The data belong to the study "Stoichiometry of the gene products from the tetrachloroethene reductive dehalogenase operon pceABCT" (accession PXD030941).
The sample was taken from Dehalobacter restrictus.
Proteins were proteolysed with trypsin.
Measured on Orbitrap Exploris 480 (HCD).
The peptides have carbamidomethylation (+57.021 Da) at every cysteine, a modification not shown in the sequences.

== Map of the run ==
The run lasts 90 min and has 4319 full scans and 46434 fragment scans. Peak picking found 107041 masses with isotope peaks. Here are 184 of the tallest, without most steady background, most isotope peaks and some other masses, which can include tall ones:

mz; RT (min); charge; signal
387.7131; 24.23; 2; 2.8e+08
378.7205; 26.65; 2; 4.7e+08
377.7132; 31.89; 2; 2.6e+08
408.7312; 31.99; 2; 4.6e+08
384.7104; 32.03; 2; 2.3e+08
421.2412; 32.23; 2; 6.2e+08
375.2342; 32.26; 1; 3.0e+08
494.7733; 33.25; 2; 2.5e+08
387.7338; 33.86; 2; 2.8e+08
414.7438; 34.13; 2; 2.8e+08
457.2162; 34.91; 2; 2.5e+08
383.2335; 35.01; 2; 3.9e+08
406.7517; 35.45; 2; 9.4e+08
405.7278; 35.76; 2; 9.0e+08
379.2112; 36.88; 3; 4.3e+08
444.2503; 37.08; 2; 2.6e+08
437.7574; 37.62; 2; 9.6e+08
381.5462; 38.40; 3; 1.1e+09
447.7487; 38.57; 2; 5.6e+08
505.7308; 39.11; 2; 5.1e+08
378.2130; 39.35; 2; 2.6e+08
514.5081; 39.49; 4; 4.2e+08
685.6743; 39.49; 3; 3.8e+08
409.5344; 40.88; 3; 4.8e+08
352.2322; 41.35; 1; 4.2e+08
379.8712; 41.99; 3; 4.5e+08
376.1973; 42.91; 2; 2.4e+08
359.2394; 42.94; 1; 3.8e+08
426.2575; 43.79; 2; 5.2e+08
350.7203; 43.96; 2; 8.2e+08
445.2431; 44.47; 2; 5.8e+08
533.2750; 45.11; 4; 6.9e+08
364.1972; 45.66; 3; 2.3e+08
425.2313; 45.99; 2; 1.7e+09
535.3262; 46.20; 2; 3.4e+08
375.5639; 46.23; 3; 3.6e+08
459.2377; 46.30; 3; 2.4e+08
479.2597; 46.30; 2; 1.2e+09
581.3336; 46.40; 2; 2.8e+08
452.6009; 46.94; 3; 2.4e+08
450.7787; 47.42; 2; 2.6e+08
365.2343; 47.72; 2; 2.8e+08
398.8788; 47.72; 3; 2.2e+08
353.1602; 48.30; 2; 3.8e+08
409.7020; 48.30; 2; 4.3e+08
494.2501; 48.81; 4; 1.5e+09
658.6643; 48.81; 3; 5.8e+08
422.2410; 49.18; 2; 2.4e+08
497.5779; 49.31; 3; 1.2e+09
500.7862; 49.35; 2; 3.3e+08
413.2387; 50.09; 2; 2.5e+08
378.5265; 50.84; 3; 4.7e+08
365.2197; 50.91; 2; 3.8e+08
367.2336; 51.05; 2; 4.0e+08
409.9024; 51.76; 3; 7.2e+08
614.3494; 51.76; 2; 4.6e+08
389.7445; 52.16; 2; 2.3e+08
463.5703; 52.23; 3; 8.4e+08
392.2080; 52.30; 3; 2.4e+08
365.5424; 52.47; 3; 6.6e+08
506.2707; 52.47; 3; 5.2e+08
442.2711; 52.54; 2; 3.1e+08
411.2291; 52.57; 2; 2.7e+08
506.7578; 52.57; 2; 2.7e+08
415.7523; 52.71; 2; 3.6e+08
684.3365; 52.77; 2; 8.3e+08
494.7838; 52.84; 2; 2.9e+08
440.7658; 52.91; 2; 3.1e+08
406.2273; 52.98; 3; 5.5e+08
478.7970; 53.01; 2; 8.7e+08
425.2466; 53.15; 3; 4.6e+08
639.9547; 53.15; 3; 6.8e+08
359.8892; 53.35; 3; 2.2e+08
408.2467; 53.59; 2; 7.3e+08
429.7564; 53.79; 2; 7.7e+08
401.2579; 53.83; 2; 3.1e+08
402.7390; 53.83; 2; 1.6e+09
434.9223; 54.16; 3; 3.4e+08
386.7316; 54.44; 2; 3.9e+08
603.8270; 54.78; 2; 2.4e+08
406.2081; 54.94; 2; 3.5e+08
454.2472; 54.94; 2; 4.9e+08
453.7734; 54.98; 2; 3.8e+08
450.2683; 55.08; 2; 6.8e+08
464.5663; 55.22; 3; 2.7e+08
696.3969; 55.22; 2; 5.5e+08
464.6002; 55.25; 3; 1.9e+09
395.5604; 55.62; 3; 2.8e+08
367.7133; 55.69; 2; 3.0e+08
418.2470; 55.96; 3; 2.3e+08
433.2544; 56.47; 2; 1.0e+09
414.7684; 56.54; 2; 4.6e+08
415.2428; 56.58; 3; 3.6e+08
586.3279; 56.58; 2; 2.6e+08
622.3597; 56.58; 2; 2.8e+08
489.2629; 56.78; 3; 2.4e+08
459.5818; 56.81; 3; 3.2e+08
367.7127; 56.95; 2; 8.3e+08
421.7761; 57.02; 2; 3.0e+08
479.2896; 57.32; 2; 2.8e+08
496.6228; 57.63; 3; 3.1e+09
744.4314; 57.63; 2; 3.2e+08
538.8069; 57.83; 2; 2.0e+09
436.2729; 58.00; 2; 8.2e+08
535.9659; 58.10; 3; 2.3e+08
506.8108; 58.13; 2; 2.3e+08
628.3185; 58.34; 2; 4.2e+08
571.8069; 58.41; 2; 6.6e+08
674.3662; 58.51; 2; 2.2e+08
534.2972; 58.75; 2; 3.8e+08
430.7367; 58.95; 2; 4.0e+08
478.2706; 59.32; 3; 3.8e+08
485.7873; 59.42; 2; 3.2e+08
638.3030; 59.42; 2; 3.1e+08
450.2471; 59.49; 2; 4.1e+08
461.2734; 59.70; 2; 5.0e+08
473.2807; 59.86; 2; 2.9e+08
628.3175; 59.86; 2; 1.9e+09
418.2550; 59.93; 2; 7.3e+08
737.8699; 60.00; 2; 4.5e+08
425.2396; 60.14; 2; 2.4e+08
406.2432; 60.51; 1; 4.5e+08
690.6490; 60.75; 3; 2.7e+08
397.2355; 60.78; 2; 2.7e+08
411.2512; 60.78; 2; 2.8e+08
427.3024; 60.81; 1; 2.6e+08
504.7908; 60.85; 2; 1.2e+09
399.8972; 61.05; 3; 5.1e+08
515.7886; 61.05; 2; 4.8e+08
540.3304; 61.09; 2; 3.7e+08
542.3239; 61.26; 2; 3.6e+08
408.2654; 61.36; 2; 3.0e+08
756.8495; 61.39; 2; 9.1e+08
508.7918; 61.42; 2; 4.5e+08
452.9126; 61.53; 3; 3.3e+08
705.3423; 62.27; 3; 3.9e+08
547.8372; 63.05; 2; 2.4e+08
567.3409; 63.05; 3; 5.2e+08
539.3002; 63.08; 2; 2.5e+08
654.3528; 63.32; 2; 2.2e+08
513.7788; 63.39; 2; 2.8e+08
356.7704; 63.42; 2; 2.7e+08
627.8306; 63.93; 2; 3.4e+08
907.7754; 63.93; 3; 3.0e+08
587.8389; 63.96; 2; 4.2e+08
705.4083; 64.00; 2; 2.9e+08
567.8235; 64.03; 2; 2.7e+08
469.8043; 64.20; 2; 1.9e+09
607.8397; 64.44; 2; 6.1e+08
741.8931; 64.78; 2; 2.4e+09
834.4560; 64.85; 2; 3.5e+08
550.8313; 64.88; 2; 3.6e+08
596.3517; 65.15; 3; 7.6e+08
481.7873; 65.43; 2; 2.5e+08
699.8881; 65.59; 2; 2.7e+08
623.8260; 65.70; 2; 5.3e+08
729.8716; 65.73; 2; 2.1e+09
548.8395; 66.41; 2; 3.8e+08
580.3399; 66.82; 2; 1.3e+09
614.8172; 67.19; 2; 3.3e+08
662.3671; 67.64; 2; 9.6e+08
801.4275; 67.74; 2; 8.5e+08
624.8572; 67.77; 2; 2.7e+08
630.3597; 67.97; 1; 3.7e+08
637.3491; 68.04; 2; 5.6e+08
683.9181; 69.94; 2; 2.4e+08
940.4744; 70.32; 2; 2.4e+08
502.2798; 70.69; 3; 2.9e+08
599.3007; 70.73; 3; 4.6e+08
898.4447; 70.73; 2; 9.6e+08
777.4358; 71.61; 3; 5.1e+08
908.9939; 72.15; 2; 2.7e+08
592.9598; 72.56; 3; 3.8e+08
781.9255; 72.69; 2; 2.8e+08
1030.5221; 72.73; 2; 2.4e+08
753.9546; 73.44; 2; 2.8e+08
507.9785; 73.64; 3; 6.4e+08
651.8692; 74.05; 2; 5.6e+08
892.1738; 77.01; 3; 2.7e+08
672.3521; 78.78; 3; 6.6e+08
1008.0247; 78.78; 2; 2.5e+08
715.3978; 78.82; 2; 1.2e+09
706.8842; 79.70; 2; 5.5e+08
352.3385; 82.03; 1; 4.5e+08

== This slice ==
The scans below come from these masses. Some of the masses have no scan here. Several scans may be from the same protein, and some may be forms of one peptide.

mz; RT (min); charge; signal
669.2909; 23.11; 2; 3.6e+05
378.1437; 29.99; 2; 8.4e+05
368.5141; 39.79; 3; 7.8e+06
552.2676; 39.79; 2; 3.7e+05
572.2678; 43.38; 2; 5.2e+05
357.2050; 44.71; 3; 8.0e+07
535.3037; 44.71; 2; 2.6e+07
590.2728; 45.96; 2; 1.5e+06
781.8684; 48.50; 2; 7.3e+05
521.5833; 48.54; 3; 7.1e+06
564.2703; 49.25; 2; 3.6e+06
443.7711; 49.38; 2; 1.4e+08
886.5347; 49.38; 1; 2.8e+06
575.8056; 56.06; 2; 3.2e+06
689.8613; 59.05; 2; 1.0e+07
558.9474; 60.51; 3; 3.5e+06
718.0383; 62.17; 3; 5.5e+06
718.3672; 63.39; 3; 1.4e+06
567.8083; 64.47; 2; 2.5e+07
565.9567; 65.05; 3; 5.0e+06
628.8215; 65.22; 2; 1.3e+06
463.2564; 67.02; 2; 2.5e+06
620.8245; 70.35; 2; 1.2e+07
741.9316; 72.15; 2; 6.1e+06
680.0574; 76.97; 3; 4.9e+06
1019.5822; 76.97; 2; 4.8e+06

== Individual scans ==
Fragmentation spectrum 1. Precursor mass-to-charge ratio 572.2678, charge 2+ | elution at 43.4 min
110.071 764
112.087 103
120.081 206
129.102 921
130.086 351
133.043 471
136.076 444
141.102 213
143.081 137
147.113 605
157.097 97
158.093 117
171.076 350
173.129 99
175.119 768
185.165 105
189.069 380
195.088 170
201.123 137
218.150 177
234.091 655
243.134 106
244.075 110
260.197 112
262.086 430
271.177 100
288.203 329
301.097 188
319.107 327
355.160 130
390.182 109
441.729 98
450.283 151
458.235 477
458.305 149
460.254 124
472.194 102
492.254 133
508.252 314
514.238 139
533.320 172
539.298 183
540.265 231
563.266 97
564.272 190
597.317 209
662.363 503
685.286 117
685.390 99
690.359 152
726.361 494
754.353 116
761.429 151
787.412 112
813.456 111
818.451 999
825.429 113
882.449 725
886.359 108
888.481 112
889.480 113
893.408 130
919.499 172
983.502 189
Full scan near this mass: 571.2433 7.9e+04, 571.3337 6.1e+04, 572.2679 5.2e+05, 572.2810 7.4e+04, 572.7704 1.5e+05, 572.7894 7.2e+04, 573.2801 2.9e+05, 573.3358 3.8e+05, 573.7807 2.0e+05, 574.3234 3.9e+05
Annotated peaks:
y(7)-CH4SO+	818.451
y(1)-H2O+	129.102
y(7)+	882.449
a(2)+	234.091
y(1)+	147.113
y(5)-CH4SO+	662.363
y(5)+	726.361
a(1)+	133.043
b(2)+	262.086
y(1)-NH3+	130.086
b(3)+	319.107
prec-CH4SO++	540.265
y(4)+	597.317
imm F	120.081
y(8)+	983.502
b(3)-H2O+	301.097
y(4)-CH4SO+	533.320
y(8)-CH4SO+	919.499
y(6)-CH4SO+	761.429
y(3)+	450.283
y(8)++	492.254
y(8)-CH4SO++	460.254
y(6)+	825.429
b(2)-H2O+	244.075
imm R-NH3	112.087
y(7)++	441.729
prec-H2O++	563.266
Top hit: CTGVEM[+15.9949]FRK
Match confidence: high, 99%

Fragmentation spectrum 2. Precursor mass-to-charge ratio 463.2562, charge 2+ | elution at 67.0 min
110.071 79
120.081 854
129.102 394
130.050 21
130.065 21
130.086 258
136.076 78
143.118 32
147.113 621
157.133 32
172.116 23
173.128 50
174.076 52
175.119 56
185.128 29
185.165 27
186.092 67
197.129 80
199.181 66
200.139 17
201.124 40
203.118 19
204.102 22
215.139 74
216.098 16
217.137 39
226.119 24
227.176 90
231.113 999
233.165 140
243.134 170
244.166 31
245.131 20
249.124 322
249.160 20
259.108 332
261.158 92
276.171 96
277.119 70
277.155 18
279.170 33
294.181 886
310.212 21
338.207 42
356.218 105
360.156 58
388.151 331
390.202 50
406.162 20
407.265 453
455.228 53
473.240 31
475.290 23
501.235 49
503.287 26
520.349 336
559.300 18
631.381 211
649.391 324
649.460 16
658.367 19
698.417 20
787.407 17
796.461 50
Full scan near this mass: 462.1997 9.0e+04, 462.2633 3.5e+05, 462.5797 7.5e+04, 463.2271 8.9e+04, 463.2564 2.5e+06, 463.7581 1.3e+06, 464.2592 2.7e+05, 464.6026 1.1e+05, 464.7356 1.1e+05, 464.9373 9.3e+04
Annotated peaks:
y(2)+	294.181
imm F	120.081
y(1)+	147.113
y(3)+	407.265
y(1)-H2O+	129.102
y(4)+	520.349
b(2)-H2O+	259.108
b(3)-H2O+	388.151
y(5)+	649.391
a(2)+	249.124
y(1)-NH3+	130.086
y(5)-H2O+	631.381
internal EL	243.134
internal LF-CO	233.165
internal ELL	356.218
y(2)-H2O+	276.171
internal LF	261.158
internal LL	227.176
internal EL-CO	215.139
b(2)+	277.119
internal LL-CO	199.181
y(6)+	796.461
internal FEL	390.202
b(4)-H2O+	501.235
internal ELL-H2O	338.207
internal FELL	503.287
b(3)+	406.162
y(2)-NH3+	277.155
Top hit: EFELLFK
Match confidence: high, 99%
Protein: Heme response regulator HssR (GQ588_03805, A0A857DG86)

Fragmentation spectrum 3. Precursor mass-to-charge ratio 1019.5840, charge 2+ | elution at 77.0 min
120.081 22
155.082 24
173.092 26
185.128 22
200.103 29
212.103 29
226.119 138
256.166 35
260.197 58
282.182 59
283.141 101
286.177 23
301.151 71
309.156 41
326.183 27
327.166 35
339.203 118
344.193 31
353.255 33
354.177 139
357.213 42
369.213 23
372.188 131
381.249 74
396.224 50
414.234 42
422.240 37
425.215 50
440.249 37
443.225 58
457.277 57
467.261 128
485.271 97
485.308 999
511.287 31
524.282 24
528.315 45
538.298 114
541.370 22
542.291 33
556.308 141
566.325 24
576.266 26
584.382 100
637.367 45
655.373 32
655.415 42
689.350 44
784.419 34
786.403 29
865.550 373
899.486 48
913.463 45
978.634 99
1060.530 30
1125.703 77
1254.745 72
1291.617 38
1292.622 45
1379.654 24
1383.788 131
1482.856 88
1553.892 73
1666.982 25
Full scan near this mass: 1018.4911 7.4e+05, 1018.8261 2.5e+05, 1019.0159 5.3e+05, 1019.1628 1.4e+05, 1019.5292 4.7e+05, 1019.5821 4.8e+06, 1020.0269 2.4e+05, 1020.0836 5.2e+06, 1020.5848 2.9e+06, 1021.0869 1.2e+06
Annotated peaks:
y(4)+	485.308
y(8)+	865.550
b(7)+	556.308
b(5)-H2O+	354.177
internal PQ	226.119
b(5)+	372.188
y(12)+	1383.788
b(6)-H2O+	467.261
internal PQL	339.203
b(7)-H2O+	538.298
b(4)-H2O+	283.141
y(5)+	584.382
y(9)+	978.634
b(6)+	485.271
y(13)+	1482.856
y(10)+	1125.703
internal PLAV	381.249
y(14)+	1553.892
y(11)+	1254.745
b(4)+	301.151
internal PLA	282.182
y(2)+	260.197
a(6)+	457.277
internal AVPQ	396.224
b(10)+	913.463
b(8)-H2O+	637.367
a(7)+	528.315
y(6)+	655.415
internal ATAL	357.213
internal ALA	256.166
b(9)+	784.419
b(8)+	655.373
a(5)+	344.193
b(11)+	1060.530
b(3)+	200.103
internal AT	173.092
y(15)+	1666.982
internal AT-H2O	155.082
internal TAL	286.177
imm F	120.081
internal AL	185.128
Top hit: AGATALAVEEFLPLAVPQLK
Match confidence: high, 99%
Protein: UDP-N-acetylmuramoyl-L-alanyl-D-glutamate--2,6-diaminopimelate ligase (murE, A0A857DM54)

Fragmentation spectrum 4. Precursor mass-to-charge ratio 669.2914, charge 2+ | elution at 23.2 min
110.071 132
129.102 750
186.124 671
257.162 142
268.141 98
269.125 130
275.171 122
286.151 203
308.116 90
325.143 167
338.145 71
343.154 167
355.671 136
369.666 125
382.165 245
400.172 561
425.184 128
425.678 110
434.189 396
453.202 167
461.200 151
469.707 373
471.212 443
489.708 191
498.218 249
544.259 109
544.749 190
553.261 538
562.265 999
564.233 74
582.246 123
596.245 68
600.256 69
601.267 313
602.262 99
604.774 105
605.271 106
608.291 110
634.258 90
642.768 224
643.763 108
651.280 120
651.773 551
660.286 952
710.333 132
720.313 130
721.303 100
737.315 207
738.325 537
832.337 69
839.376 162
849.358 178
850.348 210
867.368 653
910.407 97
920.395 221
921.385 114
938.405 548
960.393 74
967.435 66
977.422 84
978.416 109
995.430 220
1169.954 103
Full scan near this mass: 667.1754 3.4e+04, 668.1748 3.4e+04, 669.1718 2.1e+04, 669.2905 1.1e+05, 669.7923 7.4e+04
Annotated peaks: no ion series assigned
Top hit: no reliable match

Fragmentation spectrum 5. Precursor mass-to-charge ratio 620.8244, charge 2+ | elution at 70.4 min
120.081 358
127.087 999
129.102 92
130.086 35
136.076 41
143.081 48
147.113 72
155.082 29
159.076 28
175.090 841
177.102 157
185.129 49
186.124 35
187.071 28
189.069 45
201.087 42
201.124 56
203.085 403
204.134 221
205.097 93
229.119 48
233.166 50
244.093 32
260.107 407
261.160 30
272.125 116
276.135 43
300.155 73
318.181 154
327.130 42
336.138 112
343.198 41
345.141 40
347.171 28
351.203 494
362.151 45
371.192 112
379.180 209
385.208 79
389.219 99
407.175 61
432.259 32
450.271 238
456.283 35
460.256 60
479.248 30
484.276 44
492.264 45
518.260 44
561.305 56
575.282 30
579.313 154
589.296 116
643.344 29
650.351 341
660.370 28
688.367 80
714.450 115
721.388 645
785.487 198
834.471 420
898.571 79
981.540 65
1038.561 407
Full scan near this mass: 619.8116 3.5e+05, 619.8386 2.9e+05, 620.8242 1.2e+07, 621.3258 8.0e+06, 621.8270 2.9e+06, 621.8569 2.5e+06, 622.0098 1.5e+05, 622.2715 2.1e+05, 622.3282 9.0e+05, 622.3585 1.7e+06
Annotated peaks:
a(2)+	175.090
y(7)+	721.388
y(3)+	351.203
y(8)+	834.471
b(3)+	260.107
y(10)+	1038.561
b(2)+	203.085
imm F	120.081
y(6)+	650.351
y(4)+	450.271
y(2)+	204.134
a(4)+	379.180
internal GF-CO	177.102
internal GFL	318.181
y(5)+	579.313
internal AAE	272.125
internal MGF	336.138
internal AAEV	371.192
internal GFLA	389.219
internal GF	205.097
y(1)-H2O+	129.102
internal LAAE	385.208
internal AEV	300.155
y(1)+	147.113
y(9)+	981.540
b(4)+	407.175
internal EV-CO	201.124
y(5)-H2O+	561.305
internal FL-CO	233.166
internal LA	185.129
internal EV	229.119
internal AA	143.081
internal MG	189.069
internal AE	201.087
y(2)-H2O+	186.124
y(1)-NH3+	130.086
y(4)-H2O+	432.259
internal FL	261.160
Top hit: AMGFLAAEVFGK
Match confidence: high, 99%
Protein: UDP-N-acetylmuramoyl-L-alanyl-D-glutamate--2,6-diaminopimelate ligase (murE, A0A857DM54)

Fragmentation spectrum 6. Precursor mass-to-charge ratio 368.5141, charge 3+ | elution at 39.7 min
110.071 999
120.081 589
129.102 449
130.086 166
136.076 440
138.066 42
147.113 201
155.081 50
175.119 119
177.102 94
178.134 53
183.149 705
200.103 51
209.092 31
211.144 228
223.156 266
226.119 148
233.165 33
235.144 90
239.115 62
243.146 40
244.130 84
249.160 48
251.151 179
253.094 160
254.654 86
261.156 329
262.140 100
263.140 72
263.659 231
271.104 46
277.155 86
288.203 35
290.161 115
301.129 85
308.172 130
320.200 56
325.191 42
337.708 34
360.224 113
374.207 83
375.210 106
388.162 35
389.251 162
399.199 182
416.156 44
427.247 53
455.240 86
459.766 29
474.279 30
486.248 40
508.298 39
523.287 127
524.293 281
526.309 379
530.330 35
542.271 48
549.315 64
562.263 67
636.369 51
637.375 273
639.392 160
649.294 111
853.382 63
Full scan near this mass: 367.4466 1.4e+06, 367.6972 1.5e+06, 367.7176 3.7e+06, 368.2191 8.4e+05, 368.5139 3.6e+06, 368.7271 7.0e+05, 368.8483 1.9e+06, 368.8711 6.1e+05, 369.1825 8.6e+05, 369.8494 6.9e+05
Annotated peaks:
imm H	110.071
imm F	120.081
y(1)-H2O+	129.102
imm Y	136.076
a(2)+	223.156
y(1)+	147.113
y(3)+	399.199
b(2)+	251.151
y(1)-NH3+	130.086
internal HD	253.094
b(3)+	308.172
b(3)-H2O+	290.161
y(5)+	649.294
y(2)+	262.140
b(4)+	455.240
internal YH	301.129
y(2)-H2O+	244.130
y(4)+	562.263
y(7)+	853.382
a(4)+	427.247
y(3)++	200.103
b(5)+	542.271
internal YHD	416.156
internal SYH	388.162
Top hit: HIGFSYHDK
Match confidence: high, 99%

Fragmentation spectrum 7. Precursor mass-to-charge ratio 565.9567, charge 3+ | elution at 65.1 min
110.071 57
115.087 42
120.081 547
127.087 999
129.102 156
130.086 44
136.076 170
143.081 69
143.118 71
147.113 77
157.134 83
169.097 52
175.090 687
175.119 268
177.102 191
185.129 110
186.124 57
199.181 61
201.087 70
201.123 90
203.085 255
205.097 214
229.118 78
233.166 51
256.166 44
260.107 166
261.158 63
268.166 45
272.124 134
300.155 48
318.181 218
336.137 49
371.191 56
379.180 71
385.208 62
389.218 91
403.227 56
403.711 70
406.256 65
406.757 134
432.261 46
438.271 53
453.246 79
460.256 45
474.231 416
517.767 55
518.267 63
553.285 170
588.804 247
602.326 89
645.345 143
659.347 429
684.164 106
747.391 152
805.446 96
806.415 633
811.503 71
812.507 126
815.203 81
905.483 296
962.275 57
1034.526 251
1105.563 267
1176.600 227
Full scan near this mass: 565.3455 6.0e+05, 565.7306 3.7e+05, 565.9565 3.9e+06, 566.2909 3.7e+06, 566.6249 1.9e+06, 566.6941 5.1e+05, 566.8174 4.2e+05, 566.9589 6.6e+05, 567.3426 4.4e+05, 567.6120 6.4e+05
Relative to scan 5, this peptide measures about 455.21 Da heavier. Shared peaks include scan 5's b(2)+ and b(3)+. Shifted by that mass: that scan's y(1)+ to 602.326 (y(5)+ here), y(2)+ to 659.347 (y(6)+ here), y(3)+ to 806.415 (y(7)+ here), y(4)+ to 905.483 (y(8)+ here), y(5)+ to 1034.526 (y(9)+ here).
Annotated peaks:
a(2)+	175.090
y(7)+	806.415
imm F	120.081
y(6)+	659.347
y(4)+	474.231
y(8)+	905.483
y(1)+	175.119
y(10)+	1105.563
b(2)+	203.085
y(9)+	1034.526
y(11)++	588.804
y(11)+	1176.600
internal GFL	318.181
internal GF	205.097
internal GF-CO	177.102
y(10)++	553.285
b(3)+	260.107
y(14)++	747.391
y(12)++	645.345
internal AAE	272.124
internal LA	185.129
internal GFLA	389.218
internal EV-CO	201.123
y(5)+	602.326
internal LA-CO	157.134
y(8)++	453.246
internal EV	229.118
y(7)++	403.711
internal AE	201.087
internal AA	143.081
internal FL	261.158
y(9)++ iso1	518.267
internal LAAE	385.208
internal GK	186.124
internal AAEV	371.191
y(9)++	517.767
internal FL-CO	233.166
internal MGF	336.137
internal AEV	300.155
internal VFGK	432.261
internal LAA	256.166
internal AA-CO	115.087
Top hit: AMGFLAAEVFGKPSDR
Match confidence: high, 99%
Protein: UDP-N-acetylmuramoyl-L-alanyl-D-glutamate--2,6-diaminopimelate ligase (murE, A0A857DM54)

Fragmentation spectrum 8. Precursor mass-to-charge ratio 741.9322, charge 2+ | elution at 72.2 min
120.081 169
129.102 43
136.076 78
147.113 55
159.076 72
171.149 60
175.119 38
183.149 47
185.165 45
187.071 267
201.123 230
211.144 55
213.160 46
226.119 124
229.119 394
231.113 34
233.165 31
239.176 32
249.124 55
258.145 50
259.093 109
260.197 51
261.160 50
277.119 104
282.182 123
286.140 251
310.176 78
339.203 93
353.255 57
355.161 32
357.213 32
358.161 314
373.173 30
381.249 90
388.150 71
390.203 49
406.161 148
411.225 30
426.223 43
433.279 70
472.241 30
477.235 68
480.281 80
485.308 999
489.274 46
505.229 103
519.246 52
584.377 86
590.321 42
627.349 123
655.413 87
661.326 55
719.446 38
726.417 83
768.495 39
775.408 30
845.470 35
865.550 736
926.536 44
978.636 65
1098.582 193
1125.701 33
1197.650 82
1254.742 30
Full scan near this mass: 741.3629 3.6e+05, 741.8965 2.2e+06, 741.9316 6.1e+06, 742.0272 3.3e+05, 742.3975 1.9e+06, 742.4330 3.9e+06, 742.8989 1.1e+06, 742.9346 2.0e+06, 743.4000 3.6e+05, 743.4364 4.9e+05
Relative to scan 3, this peptide measures about 555.30 Da lighter. Shared peaks include that scan's y(2)+, y(4)+, y(5)+, y(6)+, y(8)+, y(9)+, y(10)+ and y(11)+. Moved by the same mass: scan 3's b(9)+ to 229.119 (b(2)+ here), b(10)+ to 358.161 (b(3)+ here), b(11)+ to 505.229 (b(4)+ here).
Annotated peaks:
y(4)+	485.308
y(8)+	865.550
b(2)+	229.119
b(3)+	358.161
a(2)+	201.123
imm F	120.081
internal EEF	406.161
internal PQ	226.119
internal PLA	282.182
internal EE	259.093
internal EF	277.119
b(4)+	505.229
internal PQL	339.203
internal PLAV	381.249
y(6)+	655.413
y(5)+	584.377
internal EEF-H2O	388.150
y(8)++	433.279
a(4)+	477.235
y(9)+	978.636
internal EF-CO	249.124
y(1)+	147.113
internal LP	211.144
internal EEFL	519.246
y(2)+	260.197
internal FL	261.160
internal EFL	390.203
internal LP-CO	183.149
y(1)-H2O+	129.102
y(7)+	768.495
y(10)+	1125.701
internal FL-CO	233.165
y(11)+	1254.742
Top hit: VEEFLPLAVPQLK
Match confidence: high, 99%
Protein: UDP-N-acetylmuramoyl-L-alanyl-D-glutamate--2,6-diaminopimelate ligase (murE, A0A857DM54)

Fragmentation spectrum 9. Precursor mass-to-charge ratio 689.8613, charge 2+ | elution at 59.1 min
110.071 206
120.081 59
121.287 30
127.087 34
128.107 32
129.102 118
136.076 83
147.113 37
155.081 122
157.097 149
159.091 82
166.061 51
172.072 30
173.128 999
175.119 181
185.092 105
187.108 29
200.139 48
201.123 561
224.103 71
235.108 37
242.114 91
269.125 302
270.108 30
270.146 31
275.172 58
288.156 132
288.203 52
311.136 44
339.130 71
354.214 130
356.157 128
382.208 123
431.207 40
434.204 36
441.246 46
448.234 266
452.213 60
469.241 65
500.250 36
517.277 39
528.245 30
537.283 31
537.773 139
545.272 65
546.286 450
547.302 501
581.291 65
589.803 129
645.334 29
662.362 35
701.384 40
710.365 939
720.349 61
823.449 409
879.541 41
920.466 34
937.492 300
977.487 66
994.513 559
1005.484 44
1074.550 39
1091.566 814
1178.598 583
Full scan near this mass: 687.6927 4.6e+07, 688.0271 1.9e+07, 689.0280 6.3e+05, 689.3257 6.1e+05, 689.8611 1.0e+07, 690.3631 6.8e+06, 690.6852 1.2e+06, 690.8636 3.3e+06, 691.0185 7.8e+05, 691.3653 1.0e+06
Annotated peaks:
a(2)+	173.128
y(5)+	710.365
y(9)+	1091.566
y(10)+	1178.598
b(2)+	201.123
y(8)+	994.513
y(4)+	547.302
y(9)++	546.286
y(6)+	823.449
internal PGN	269.125
y(7)+	937.492
y(3)+	448.234
y(1)+	175.119
internal SP-CO	157.097
y(9)-NH3++	537.773
b(3)+	288.156
y(10)++	589.803
internal SPGN	356.157
internal PGNL	382.208
internal PG	155.081
internal SP	185.092
internal SPG	242.114
imm Y	136.076
internal SPG-H2O	224.103
y(8)-NH3+	977.487
internal PGNLY	545.272
y(10)-NH3++	581.291
y(2)+	288.203
y(3)-NH3+	431.207
y(9)-NH3+	1074.550
y(7)-NH3+	920.466
internal PG-CO	127.087
b(3)-H2O+	270.146
internal GN	172.072
internal VS	187.108
Top hit: TVSPGNLYVCIR
Match confidence: high, 99%
Protein: UDP-N-acetylmuramoyl-L-alanyl-D-glutamate--2,6-diaminopimelate ligase (murE, A0A857DM54)

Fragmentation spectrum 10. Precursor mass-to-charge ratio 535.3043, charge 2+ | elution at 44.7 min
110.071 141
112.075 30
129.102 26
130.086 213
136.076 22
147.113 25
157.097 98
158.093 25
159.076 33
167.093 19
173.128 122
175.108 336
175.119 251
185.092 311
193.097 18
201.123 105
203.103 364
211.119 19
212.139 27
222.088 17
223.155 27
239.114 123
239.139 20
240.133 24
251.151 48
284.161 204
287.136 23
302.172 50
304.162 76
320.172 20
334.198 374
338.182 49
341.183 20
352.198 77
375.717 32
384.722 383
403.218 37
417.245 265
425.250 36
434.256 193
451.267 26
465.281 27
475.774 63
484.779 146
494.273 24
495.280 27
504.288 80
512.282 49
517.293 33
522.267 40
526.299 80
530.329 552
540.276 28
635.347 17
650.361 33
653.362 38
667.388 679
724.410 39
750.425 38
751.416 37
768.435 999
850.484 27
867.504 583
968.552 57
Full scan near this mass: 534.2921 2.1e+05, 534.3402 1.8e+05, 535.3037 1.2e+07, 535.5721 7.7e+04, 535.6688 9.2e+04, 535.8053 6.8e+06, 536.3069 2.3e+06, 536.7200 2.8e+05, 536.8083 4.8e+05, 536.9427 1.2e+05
Annotated peaks:
y(6)+	768.435
y(5)+	667.388
y(7)+	867.504
y(4)+	530.329
y(6)++	384.722
y(5)++	334.198
b(2)+	203.103
a(2)+	175.108
b(2)-H2O+	185.092
y(3)+	417.245
y(1)+	175.119
b(3)-H2O+	284.161
y(7)++	434.256
y(8)++	484.779
imm H	110.071
internal TH	239.114
internal TV-CO	173.128
internal TV	201.123
prec-H2O++	526.299
internal THL	352.198
y(2)+	304.162
y(8)-H2O++	475.774
y(8)+	968.552
b(3)+	302.172
internal VTH	338.182
a(5)+	512.282
internal HL	251.151
b(5)-H2O+	522.267
b(6)+	653.362
y(6)-H2O+	750.425
b(4)+	403.218
y(6)-NH3+	751.416
y(7)-H2O++	425.250
y(5)-NH3+	650.361
y(6)-H2O++	375.717
b(5)+	540.276
internal THLI	465.281
internal HL-CO	223.155
y(7)-NH3+	850.484
internal VTHL	451.267
y(1)-NH3+	158.093
y(2)-NH3+	287.136
internal VTH-H2O	320.172
internal TH-CO	211.119
b(6)-H2O+	635.347
Top hit: TTVTHLIER
Match confidence: high, 99%
Protein: UDP-N-acetylmuramoyl-L-alanyl-D-glutamate--2,6-diaminopimelate ligase (murE, A0A857DM54)

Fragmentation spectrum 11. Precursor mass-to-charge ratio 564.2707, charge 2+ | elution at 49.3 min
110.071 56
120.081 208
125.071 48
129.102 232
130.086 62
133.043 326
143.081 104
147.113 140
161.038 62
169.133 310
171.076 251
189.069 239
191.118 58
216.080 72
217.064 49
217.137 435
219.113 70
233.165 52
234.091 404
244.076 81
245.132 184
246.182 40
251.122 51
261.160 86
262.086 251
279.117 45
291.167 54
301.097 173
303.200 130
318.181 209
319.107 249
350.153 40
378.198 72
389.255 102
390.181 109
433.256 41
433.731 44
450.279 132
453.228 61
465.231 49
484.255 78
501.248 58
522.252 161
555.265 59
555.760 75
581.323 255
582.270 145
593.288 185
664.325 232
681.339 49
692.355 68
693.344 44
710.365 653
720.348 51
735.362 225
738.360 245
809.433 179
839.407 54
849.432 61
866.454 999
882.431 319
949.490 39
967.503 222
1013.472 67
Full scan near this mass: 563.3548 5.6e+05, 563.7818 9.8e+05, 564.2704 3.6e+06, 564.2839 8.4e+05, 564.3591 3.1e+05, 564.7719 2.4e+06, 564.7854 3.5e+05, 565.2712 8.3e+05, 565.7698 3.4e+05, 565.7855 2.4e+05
Relative to scan 1, the neutral mass is about 15.99 Da lighter. Recurring here: scan 1's b(2)+, b(3)+, y(1)+ and y(3)+. Shifted by that mass, divided by the ion's charge: scan 1's y(4)+ to 581.323, y(5)+ to 710.365, y(6)+ to 809.433, y(7)+ to 866.454, y(7)++ to 433.731.
Annotated peaks:
y(7)+	866.454
y(5)+	710.365
a(2)+	234.091
a(1)+	133.043
y(4)+	581.323
b(2)+	262.086
b(3)+	319.107
y(1)-H2O+	129.102
y(8)+	967.503
imm F	120.081
y(6)+	809.433
b(3)-H2O+	301.097
y(1)+	147.113
y(3)+	450.279
b(2)-H2O+	244.076
y(8)++	484.255
prec-NH3++	555.760
y(5)-H2O+	692.355
y(1)-NH3+	130.086
y(7)-NH3+	849.432
prec-H2O++	555.265
y(4)++	291.167
internal MF-CO	251.122
internal MF	279.117
y(7)++	433.731
y(5)-NH3+	693.344
y(3)-NH3+	433.256
y(8)-H2O+	949.490
Top hit: CTGVEMFRK
Match confidence: high, 99%

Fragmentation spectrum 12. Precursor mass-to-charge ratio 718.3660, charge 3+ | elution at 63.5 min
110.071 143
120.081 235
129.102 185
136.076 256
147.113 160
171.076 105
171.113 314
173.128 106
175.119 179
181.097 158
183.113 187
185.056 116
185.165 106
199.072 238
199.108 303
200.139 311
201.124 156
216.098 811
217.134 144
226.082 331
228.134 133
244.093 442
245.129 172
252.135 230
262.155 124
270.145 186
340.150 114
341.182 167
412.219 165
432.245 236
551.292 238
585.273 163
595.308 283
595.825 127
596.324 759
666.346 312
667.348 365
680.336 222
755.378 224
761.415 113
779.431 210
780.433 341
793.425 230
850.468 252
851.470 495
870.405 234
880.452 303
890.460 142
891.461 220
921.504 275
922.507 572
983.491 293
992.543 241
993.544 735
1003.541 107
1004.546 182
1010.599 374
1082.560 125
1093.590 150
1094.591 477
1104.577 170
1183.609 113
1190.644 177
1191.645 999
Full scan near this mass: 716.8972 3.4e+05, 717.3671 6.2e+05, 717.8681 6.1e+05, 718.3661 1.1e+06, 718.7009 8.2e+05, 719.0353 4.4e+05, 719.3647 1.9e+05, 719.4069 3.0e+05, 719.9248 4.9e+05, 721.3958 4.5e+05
Annotated peaks:
a(2)+	200.139
b(17)-NH3++	880.452
y(9)+	983.491
y(8)+	870.405
y(7)+	755.378
y(1)+	175.119
y(5)+	585.273
imm H	110.071
b(2)+	228.134
y(10)+	1082.560
b(3)-NH3+	340.150
y(11)+	1183.609
Top hit: QVEVLGDTQTVIN[+0.9840]GIAHDSR
Match confidence: fairly high, 90%
Protein: UDP-N-acetylmuramoyl-L-alanyl-D-glutamate--2,6-diaminopimelate ligase (murE, A0A857DM54)

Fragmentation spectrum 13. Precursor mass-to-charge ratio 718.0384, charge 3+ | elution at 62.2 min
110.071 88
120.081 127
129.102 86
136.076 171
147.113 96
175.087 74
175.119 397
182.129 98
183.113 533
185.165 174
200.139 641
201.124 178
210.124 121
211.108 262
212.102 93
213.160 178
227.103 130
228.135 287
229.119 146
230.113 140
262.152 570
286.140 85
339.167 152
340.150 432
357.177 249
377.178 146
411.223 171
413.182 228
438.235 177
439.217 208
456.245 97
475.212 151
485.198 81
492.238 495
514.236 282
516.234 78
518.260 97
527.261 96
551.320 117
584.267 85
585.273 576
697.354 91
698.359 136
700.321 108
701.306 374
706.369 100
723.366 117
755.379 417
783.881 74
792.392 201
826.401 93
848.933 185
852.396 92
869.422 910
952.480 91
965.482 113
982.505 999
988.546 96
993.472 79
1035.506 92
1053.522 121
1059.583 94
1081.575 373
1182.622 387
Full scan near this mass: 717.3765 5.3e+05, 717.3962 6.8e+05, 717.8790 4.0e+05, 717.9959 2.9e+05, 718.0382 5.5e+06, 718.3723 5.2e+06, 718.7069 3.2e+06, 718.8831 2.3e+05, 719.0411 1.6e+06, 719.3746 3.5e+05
Compared with scan 12, the neutral mass is about 0.98 Da lighter. The peaks in common include scan 12's b(2)+, y(1)+, y(5)+ and y(7)+. Moved by the same mass: that scan's y(8)+ to 869.422, y(9)+ to 982.505, y(10)+ to 1081.575, y(11)+ to 1182.622.
Annotated peaks:
y(9)+	982.505
y(8)+	869.422
a(2)+	200.139
y(5)+	585.273
y(2)+	262.152
internal TV-H2O	183.113
b(3)-NH3+	340.150
y(7)+	755.379
y(1)+	175.119
y(11)+	1182.622
y(10)+	1081.575
b(2)+	228.135
y(4)+	514.236
b(2)-NH3+	211.108
b(3)+	357.177
b(4)-NH3+	439.217
y(15)++	792.392
y(16)++	848.933
internal TV	201.124
internal VL	213.160
b(4)-H2O+	438.235
internal VL-CO	185.165
b(3)-H2O+	339.167
internal VE	229.119
y(3)+	377.178
internal TQ	230.113
y(6)+	698.359
b(10)-H2O+	1053.522
b(2)-H2O+	210.124
b(5)-H2O+	551.320
b(7)-H2O+	723.366
y(9)-NH3+	965.482
y(13)++	706.369
b(4)+	456.245
internal TQ-H2O	212.102
y(8)-NH3+	852.396
b(9)-H2O+	952.480
imm H	110.071
internal LGD	286.140
y(15)-NH3++	783.881
Top hit: QVEVLGDTQTVINGIAHDSR
Match confidence: high, 99%
Protein: UDP-N-acetylmuramoyl-L-alanyl-D-glutamate--2,6-diaminopimelate ligase (murE, A0A857DM54)

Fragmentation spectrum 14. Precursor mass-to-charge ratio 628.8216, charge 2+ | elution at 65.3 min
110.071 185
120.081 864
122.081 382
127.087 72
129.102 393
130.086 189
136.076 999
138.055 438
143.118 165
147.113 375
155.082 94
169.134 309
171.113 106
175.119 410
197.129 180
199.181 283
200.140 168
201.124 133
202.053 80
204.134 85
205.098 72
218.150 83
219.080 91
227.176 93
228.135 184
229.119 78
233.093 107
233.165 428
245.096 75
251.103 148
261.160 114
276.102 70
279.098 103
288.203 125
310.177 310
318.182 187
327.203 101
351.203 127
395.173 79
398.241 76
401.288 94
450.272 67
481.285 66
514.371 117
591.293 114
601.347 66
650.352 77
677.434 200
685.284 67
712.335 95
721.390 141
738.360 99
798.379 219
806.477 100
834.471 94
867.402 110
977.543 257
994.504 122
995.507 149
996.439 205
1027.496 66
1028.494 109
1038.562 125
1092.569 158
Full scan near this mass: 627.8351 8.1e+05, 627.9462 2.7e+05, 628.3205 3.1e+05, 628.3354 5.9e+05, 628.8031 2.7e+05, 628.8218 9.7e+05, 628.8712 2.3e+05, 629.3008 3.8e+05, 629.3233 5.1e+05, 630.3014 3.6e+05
Relative to scan 5, this peptide measures about 15.99 Da heavier. Recurring here: scan 5's y(1)+, y(2)+, y(3)+, y(4)+, y(6)+, y(7)+, y(8)+ and y(10)+. Shifted by that mass: scan 5's b(2)+ to 219.080, b(3)+ to 276.102.
Annotated peaks:
imm F	120.081
y(1)-H2O+	129.102
y(1)+	147.113
y(1)-NH3+	130.086
internal GFL	318.182
y(7)+	721.390
y(3)+	351.203
y(10)+	1038.562
b(2)-CH4SO+	155.082
y(8)+	834.471
b(2)+	219.080
y(2)+	204.134
y(6)+	650.352
b(3)+	276.102
y(4)+	450.272
Top hit: AM[+15.9949]GFLAAEVFGK
Match confidence: high, 99%
Protein: UDP-N-acetylmuramoyl-L-alanyl-D-glutamate--2,6-diaminopimelate ligase (murE, A0A857DM54)

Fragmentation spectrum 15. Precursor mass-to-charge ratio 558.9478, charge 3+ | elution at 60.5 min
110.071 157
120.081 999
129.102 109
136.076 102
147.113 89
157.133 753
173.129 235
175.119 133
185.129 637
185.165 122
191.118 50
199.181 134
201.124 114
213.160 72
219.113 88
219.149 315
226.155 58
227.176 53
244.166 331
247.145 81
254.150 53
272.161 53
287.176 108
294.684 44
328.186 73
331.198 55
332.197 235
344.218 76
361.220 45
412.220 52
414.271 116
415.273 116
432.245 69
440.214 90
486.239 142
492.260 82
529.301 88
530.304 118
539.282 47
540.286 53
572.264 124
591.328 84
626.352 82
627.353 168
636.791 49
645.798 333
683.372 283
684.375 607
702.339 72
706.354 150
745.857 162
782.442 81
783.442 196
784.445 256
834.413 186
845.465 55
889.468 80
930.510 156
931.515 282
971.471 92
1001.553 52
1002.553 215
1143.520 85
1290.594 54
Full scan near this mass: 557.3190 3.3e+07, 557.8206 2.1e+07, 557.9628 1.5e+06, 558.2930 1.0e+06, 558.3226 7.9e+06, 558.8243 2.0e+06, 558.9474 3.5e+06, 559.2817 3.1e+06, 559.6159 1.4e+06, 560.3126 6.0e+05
Annotated peaks:
imm F	120.081
a(2)+	157.133
b(2)+	185.129
y(11)++	645.798
a(3)+	244.166
internal LS-CO	173.129
y(7)+	834.413
y(13)++	745.857
imm H	110.071
y(6)+	706.354
y(8)++	486.239
y(1)+	175.119
y(10)++	572.264
internal LS	201.124
y(8)+	971.471
y(10)+	1143.520
y(5)+	591.328
y(4)+	492.260
y(12)++	702.339
y(11)+	1290.594
b(3)+	272.161
b(3)-H2O+	254.150
y(11)-H2O++	636.791
y(3)+	361.220
Top hit: ALSIFGDHQDVMSVR
Match confidence: high, 99%

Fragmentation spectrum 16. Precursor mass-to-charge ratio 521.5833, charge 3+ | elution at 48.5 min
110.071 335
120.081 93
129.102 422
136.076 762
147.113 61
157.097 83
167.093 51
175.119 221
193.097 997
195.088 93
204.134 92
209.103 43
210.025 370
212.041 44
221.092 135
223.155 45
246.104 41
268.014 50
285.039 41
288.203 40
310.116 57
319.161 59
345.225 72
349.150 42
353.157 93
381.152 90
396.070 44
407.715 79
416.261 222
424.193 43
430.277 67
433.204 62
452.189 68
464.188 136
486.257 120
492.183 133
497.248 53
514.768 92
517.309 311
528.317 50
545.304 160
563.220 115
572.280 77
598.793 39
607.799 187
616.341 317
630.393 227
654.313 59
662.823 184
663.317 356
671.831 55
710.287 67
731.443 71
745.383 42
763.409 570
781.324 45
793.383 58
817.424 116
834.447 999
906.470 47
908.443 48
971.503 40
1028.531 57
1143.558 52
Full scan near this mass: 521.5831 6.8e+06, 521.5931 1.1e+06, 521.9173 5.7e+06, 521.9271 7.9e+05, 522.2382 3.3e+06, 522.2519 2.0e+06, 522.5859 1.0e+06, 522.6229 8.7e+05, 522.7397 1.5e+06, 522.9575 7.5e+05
Annotated peaks:
y(8)+	834.447
a(2)+	193.097
imm Y	136.076
y(7)+	763.409
y(13)-NH3++	663.317
imm H	110.071
y(6)+	616.341
y(4)+	416.261
y(1)+	175.119
y(12)++	607.799
y(13)-H2O++	662.823
y(5)+	545.304
b(2)+	221.092
y(9)++	486.257
y(8)-NH3+	817.424
imm F	120.081
internal GH	195.088
y(10)++	514.768
internal ADGH	381.152
y(11)++	572.280
y(3)+	345.225
y(10)+	1028.531
internal DGH	310.116
y(13)++	671.831
y(11)+	1143.558
internal GH-CO	167.093
internal HA	209.103
b(3)+	349.150
y(9)+	971.503
y(12)-H2O++	598.793
Top hit: GYQADGHAFAEAAVR
Match confidence: high, 99%
Protein: UDP-N-acetylmuramoyl-L-alanyl-D-glutamate--2,6-diaminopimelate ligase (murE, A0A857DM54)

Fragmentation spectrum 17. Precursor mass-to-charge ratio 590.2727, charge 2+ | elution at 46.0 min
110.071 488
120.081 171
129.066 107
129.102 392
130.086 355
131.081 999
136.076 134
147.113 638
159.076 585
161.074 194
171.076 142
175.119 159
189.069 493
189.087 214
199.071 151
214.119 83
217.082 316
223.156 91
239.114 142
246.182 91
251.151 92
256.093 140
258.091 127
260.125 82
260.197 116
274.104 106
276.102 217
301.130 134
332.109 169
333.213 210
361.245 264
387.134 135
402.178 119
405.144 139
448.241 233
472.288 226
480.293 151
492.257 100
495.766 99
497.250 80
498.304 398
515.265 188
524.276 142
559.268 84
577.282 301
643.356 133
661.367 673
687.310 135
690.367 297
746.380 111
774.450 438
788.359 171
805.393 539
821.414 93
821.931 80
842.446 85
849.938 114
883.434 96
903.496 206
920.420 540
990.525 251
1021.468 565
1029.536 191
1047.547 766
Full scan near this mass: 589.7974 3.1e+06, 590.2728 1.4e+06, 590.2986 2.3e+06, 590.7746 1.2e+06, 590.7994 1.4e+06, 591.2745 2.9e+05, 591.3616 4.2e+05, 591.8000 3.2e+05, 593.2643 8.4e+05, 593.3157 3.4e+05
Annotated peaks:
a(2)+	131.081
y(1)+	147.113
b(2)+	159.076
y(9)+	1021.468
y(8)+	920.420
y(7)+	805.393
y(1)-H2O+	129.102
y(1)-NH3+	130.086
y(5)+	577.282
y(6)+	690.367
y(4)+	448.241
y(3)+	333.213
internal TDD	332.109
y(2)+	246.182
y(5)-H2O+	559.268
b(3)+	260.125
Top hit: SATDDLEDSVK
Match confidence: high, 99%
Protein: Sec-independent protein translocase protein TatA (tatA, A0A857DKC9)
Likely also present: MGSEIYHTLK, 2+, precursor 589.80. Ions: b(2)+ 189.069, y(2)+ 260.197, b(3)+ 276.102, y(3)+ 361.245, b(4)+ 405.144, y(4)+ 498.304, y(5)+ 661.367, y(6)+ 774.450, y(7)+ 903.496, y(8)+ 990.525, y(9)+ 1047.547

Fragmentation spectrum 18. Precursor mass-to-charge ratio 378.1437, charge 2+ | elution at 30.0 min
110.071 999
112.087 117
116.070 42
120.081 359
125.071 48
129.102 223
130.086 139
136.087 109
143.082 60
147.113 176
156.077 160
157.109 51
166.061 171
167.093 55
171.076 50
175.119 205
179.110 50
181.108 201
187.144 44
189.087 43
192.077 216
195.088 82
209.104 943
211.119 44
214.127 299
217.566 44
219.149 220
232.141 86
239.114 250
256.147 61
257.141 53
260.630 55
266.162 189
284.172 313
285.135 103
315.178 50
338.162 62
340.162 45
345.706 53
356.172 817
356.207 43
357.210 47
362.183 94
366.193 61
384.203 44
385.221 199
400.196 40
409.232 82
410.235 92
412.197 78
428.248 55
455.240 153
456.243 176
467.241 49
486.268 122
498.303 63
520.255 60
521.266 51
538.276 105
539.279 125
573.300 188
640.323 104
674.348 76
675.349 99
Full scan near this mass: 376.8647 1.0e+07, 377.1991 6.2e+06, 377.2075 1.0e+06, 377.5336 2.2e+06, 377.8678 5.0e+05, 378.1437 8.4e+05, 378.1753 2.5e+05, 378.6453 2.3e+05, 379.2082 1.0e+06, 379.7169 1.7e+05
Annotated peaks: no ion series assigned
Top hit: no reliable match

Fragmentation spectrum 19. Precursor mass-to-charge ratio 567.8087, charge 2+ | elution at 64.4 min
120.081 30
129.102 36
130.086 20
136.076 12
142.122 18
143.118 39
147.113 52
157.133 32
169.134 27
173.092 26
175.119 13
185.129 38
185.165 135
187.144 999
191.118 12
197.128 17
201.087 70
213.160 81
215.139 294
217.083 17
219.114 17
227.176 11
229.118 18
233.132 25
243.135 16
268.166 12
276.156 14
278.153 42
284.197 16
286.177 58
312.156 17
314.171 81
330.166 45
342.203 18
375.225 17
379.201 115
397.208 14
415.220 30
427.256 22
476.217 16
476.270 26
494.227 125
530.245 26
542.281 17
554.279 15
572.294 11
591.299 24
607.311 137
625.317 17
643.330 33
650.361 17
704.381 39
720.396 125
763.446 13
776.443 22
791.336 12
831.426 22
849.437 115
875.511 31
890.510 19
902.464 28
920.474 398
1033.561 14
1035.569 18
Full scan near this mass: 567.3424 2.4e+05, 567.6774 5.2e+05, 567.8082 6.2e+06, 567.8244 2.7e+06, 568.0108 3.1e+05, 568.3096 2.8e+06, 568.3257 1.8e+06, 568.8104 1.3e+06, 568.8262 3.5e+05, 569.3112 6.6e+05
Annotated peaks:
a(2)+	187.144
y(8)+	920.474
b(2)+	215.139
y(5)+	607.311
y(4)+	494.227
y(6)+	720.396
y(7)+	849.437
y(3)+	379.201
internal LAE	314.171
internal AE	201.087
b(3)+	286.177
y(1)+	147.113
internal IDT	330.166
y(2)+	278.153
internal LA	185.129
y(1)-H2O+	129.102
internal LA-CO	157.133
b(4)+	415.220
y(8)-H2O+	902.464
internal AE-CO	173.092
y(7)-H2O+	831.426
internal LAEI	427.256
y(1)-NH3+	130.086
internal ID	229.118
internal IID	342.203
internal IDT-H2O	312.156
internal DT	217.083
b(2)-H2O+	197.128
y(4)-H2O+	476.217
internal EI	243.135
y(9)+	1033.561
b(4)-H2O+	397.208
b(3)-H2O+	268.166
internal II	227.176
Top hit: TLAEIIDTMK
Match confidence: high, 99%
Protein: UDP-N-acetylmuramoyl-L-alanyl-D-glutamate--2,6-diaminopimelate ligase (murE, A0A857DM54)
Likely also present: VLAFLDTVEK, 2+, precursor 567.82. Ions: b(2)+ 213.160, y(2)+ 276.156, b(3)+ 284.197, y(3)+ 375.225, y(4)+ 476.270, y(5)+ 591.299, y(6)+ 704.381, y(9)+ 1035.569

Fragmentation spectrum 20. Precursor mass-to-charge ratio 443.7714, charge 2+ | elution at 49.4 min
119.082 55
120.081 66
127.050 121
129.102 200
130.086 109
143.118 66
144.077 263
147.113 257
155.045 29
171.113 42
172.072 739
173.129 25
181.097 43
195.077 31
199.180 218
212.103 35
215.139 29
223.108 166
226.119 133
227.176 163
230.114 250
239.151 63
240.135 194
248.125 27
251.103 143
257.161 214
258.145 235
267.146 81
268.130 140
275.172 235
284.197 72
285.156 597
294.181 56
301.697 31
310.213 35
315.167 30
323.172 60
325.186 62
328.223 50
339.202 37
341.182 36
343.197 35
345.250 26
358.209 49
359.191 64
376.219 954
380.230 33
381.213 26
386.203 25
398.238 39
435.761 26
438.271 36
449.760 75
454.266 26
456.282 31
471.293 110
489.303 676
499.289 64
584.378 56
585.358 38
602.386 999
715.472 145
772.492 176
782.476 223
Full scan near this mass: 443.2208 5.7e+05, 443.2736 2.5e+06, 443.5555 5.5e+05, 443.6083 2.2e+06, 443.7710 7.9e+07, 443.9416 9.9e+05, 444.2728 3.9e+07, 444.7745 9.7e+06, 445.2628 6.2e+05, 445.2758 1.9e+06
Annotated peaks:
y(5)+	602.386
y(3)+	376.219
b(2)+	172.072
y(4)+	489.303
b(3)+	285.156
a(2)+	144.077
y(1)+	147.113
internal TQ	230.114
y(2)-NH3+	258.145
y(2)+	275.172
internal LL-CO	199.180
a(3)+	257.161
y(1)-H2O+	129.102
y(7)+	772.492
internal LL	227.176
y(6)+	715.472
b(3)-NH3+	268.130
y(4)-H2O+	471.293
y(1)-NH3+	130.086
b(3)-H2O+	267.146
internal GLL	284.197
internal GL-CO	143.118
y(3)-NH3+	359.191
internal ITQ-H2O	325.186
y(5)-H2O+	584.378
internal LIT	328.223
y(3)-H2O+	358.209
internal GL	171.113
b(4)+	398.238
y(5)-NH3+	585.358
internal TQ-H2O	212.103
internal ITQ	343.197
internal LIT-H2O	310.213
b(4)-H2O+	380.230
y(5)++	301.697
internal LITQ	456.282
b(2)-NH3+	155.045
internal IT	215.139
b(4)-NH3+	381.213
Top hit: NGLLITQK
Match confidence: high, 99%

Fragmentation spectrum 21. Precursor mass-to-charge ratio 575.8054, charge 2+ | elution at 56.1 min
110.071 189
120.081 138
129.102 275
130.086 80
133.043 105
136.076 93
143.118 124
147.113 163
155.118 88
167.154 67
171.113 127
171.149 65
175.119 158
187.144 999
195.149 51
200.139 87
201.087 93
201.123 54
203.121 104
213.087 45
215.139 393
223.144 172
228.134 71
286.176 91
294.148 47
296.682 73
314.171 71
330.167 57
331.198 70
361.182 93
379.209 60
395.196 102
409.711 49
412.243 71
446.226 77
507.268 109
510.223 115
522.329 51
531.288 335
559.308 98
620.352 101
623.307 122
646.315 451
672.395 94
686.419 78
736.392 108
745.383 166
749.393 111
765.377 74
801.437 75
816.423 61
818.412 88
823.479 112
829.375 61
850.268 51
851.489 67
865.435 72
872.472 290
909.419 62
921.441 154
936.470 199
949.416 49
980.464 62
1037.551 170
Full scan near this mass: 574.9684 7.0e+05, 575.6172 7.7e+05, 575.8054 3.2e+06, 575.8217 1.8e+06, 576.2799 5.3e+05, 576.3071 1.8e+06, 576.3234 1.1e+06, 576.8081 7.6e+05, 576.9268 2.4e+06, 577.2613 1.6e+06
Relative to scan 19, the neutral mass is about 15.99 Da heavier. The peaks in common include scan 19's b(2)+, b(3)+ and y(1)+. Shifted by that mass: that scan's y(2)+ to 294.148, y(3)+ to 395.196, y(4)+ to 510.223, y(5)+ to 623.307, y(6)+ to 736.392.
Annotated peaks:
a(2)+	187.144
b(2)+	215.139
y(8)-CH4SO+	872.472
y(1)-H2O+	129.102
y(8)+	936.470
y(1)+	147.113
y(5)+	623.307
y(4)+	510.223
y(6)+	736.392
y(3)+	395.196
y(5)-CH4SO+	559.308
y(6)-CH4SO+	672.395
b(3)+	286.176
y(1)-NH3+	130.086
y(4)-CH4SO+	446.226
y(7)-CH4SO+	801.437
y(7)+	865.435
internal LAE	314.171
y(3)-CH4SO+	331.198
internal IDT	330.167
y(2)+	294.148
Top hit: TLAEIIDTM[+15.9949]K
Match confidence: high, 99%
Protein: UDP-N-acetylmuramoyl-L-alanyl-D-glutamate--2,6-diaminopimelate ligase (murE, A0A857DM54)

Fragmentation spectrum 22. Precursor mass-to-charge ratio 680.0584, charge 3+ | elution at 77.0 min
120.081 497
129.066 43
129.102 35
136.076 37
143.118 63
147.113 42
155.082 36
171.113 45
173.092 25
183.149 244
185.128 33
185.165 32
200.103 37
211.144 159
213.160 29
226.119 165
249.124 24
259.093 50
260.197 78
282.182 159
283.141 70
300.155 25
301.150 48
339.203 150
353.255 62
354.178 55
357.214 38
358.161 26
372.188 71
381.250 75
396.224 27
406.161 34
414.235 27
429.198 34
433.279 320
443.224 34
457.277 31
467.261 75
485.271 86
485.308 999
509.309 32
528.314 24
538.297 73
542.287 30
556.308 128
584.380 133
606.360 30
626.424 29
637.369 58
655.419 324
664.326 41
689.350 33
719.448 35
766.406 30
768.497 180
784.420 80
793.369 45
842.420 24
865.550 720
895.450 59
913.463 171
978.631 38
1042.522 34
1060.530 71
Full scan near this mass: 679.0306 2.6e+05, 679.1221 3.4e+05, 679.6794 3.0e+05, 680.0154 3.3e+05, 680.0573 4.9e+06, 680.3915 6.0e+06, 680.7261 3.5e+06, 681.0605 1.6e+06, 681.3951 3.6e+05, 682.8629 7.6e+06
Same neutral mass as scan 3, in a different charge state and at about the same time. Recurring here: scan 3's b(10)+, b(11)+, y(2)+, y(4)+, y(5)+, y(6)+, y(8)+ and y(9)+.
Annotated peaks:
y(4)+	485.308
y(8)+	865.550
imm F	120.081
y(6)+	655.419
y(8)++	433.279
internal LP-CO	183.149
y(7)+	768.497
b(10)+	913.463
internal PQ	226.119
internal PLA	282.182
internal LP	211.144
internal PQL	339.203
y(5)+	584.380
b(7)+	556.308
b(6)+	485.271
b(9)+	784.420
y(2)+	260.197
b(6)-H2O+	467.261
internal PLAV	381.250
b(7)-H2O+	538.297
b(5)+	372.188
b(11)+	1060.530
b(4)-H2O+	283.141
internal AV-CO	143.118
b(10)-H2O+	895.450
b(8)-H2O+	637.369
b(5)-H2O+	354.178
internal EE	259.093
b(4)+	301.150
internal AV	171.113
b(2)+	129.066
y(1)+	147.113
y(9)+	978.631
internal ATAL	357.214
b(3)+	200.103
internal AT-H2O	155.082
y(1)-H2O+	129.102
internal EEF	406.161
internal AVEE	429.198
b(11)-H2O+	1042.522
internal AL	185.128
a(6)+	457.277
b(9)-H2O+	766.406
internal PLAVPQ	606.360
internal AVPQ	396.224
internal VEE	358.161
internal AT	173.092
internal AVE	300.155
a(7)+	528.314
Top hit: AGATALAVEEFLPLAVPQLK
Match confidence: high, 99%
Protein: UDP-N-acetylmuramoyl-L-alanyl-D-glutamate--2,6-diaminopimelate ligase (murE, A0A857DM54)

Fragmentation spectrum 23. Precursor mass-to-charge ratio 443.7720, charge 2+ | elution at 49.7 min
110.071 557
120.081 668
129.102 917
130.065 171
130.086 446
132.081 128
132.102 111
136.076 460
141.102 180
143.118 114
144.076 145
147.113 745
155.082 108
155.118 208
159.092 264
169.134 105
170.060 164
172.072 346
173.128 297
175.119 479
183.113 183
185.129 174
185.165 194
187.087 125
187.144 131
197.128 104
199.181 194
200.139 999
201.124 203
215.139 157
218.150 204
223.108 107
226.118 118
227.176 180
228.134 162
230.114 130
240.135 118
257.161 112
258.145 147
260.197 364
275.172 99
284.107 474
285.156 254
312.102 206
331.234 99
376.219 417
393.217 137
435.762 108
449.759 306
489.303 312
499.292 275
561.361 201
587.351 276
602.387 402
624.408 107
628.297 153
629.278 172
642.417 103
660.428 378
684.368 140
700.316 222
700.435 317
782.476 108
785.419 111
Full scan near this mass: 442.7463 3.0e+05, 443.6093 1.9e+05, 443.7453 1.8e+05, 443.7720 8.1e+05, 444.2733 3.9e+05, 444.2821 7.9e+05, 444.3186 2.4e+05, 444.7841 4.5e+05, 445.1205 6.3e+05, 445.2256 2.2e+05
Same precursor as scan 20 and at about the same time. The peaks in common include scan 20's b(2)+, b(3)+, y(1)+, y(2)+, y(3)+, y(4)+ and y(5)+.
Annotated peaks:
y(1)-H2O+	129.102
y(1)+	147.113
y(1)-NH3+	130.086
y(3)+	376.219
y(5)+	602.387
b(2)+	172.072
y(4)+	489.303
b(3)+	285.156
y(2)-NH3+	258.145
a(2)+	144.076
a(3)+	257.161
y(2)+	275.172
Top hit: NGLLITQK
Match confidence: high, 99%

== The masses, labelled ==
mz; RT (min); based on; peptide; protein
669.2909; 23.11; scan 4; unknown; -
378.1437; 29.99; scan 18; unknown; -
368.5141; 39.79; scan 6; HIGFSYHDK; -
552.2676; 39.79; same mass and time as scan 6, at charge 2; HIGFSYHDK; -
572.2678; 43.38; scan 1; CTGVEM[+15.9949]FRK; -
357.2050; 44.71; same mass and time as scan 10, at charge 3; TTVTHLIER; murE
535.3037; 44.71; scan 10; TTVTHLIER; murE
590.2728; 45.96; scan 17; SATDDLEDSVK; tatA
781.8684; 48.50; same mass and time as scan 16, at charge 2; GYQADGHAFAEAAVR; murE
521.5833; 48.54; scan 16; GYQADGHAFAEAAVR; murE
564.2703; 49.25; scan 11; CTGVEMFRK; -
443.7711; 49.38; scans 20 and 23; NGLLITQK; -
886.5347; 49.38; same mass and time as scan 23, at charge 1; NGLLITQK; -
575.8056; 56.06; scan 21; TLAEIIDTM[+15.9949]K; murE
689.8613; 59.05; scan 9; TVSPGNLYVCIR; murE
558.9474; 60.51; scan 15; ALSIFGDHQDVMSVR; -
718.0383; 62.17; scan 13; QVEVLGDTQTVINGIAHDSR; murE
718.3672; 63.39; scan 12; QVEVLGDTQTVIN[+0.9840]GIAHDSR; murE
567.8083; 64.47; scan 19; TLAEIIDTMK; murE
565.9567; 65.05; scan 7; AMGFLAAEVFGKPSDR; murE
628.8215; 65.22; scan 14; AM[+15.9949]GFLAAEVFGK; murE
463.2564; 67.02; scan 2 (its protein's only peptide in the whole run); EFELLFK; Heme response regulator HssR (A0A857DG86) (rests on one peptide)
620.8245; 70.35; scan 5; AMGFLAAEVFGK; murE
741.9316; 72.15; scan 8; VEEFLPLAVPQLK; murE
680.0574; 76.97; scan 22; AGATALAVEEFLPLAVPQLK; murE
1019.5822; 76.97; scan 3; AGATALAVEEFLPLAVPQLK; murE

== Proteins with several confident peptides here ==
- Scans 3, 5, 7, 8, 9, 10, 12, 13, 14, 16, 19, 21 and 22: 9 peptides of UDP-N-acetylmuramoyl-L-alanyl-D-glutamate--2,6-diaminopimelate ligase (murE, A0A857DM54). These scans cover residues 7-83, 90-105 and 118-126 of its 492 residues.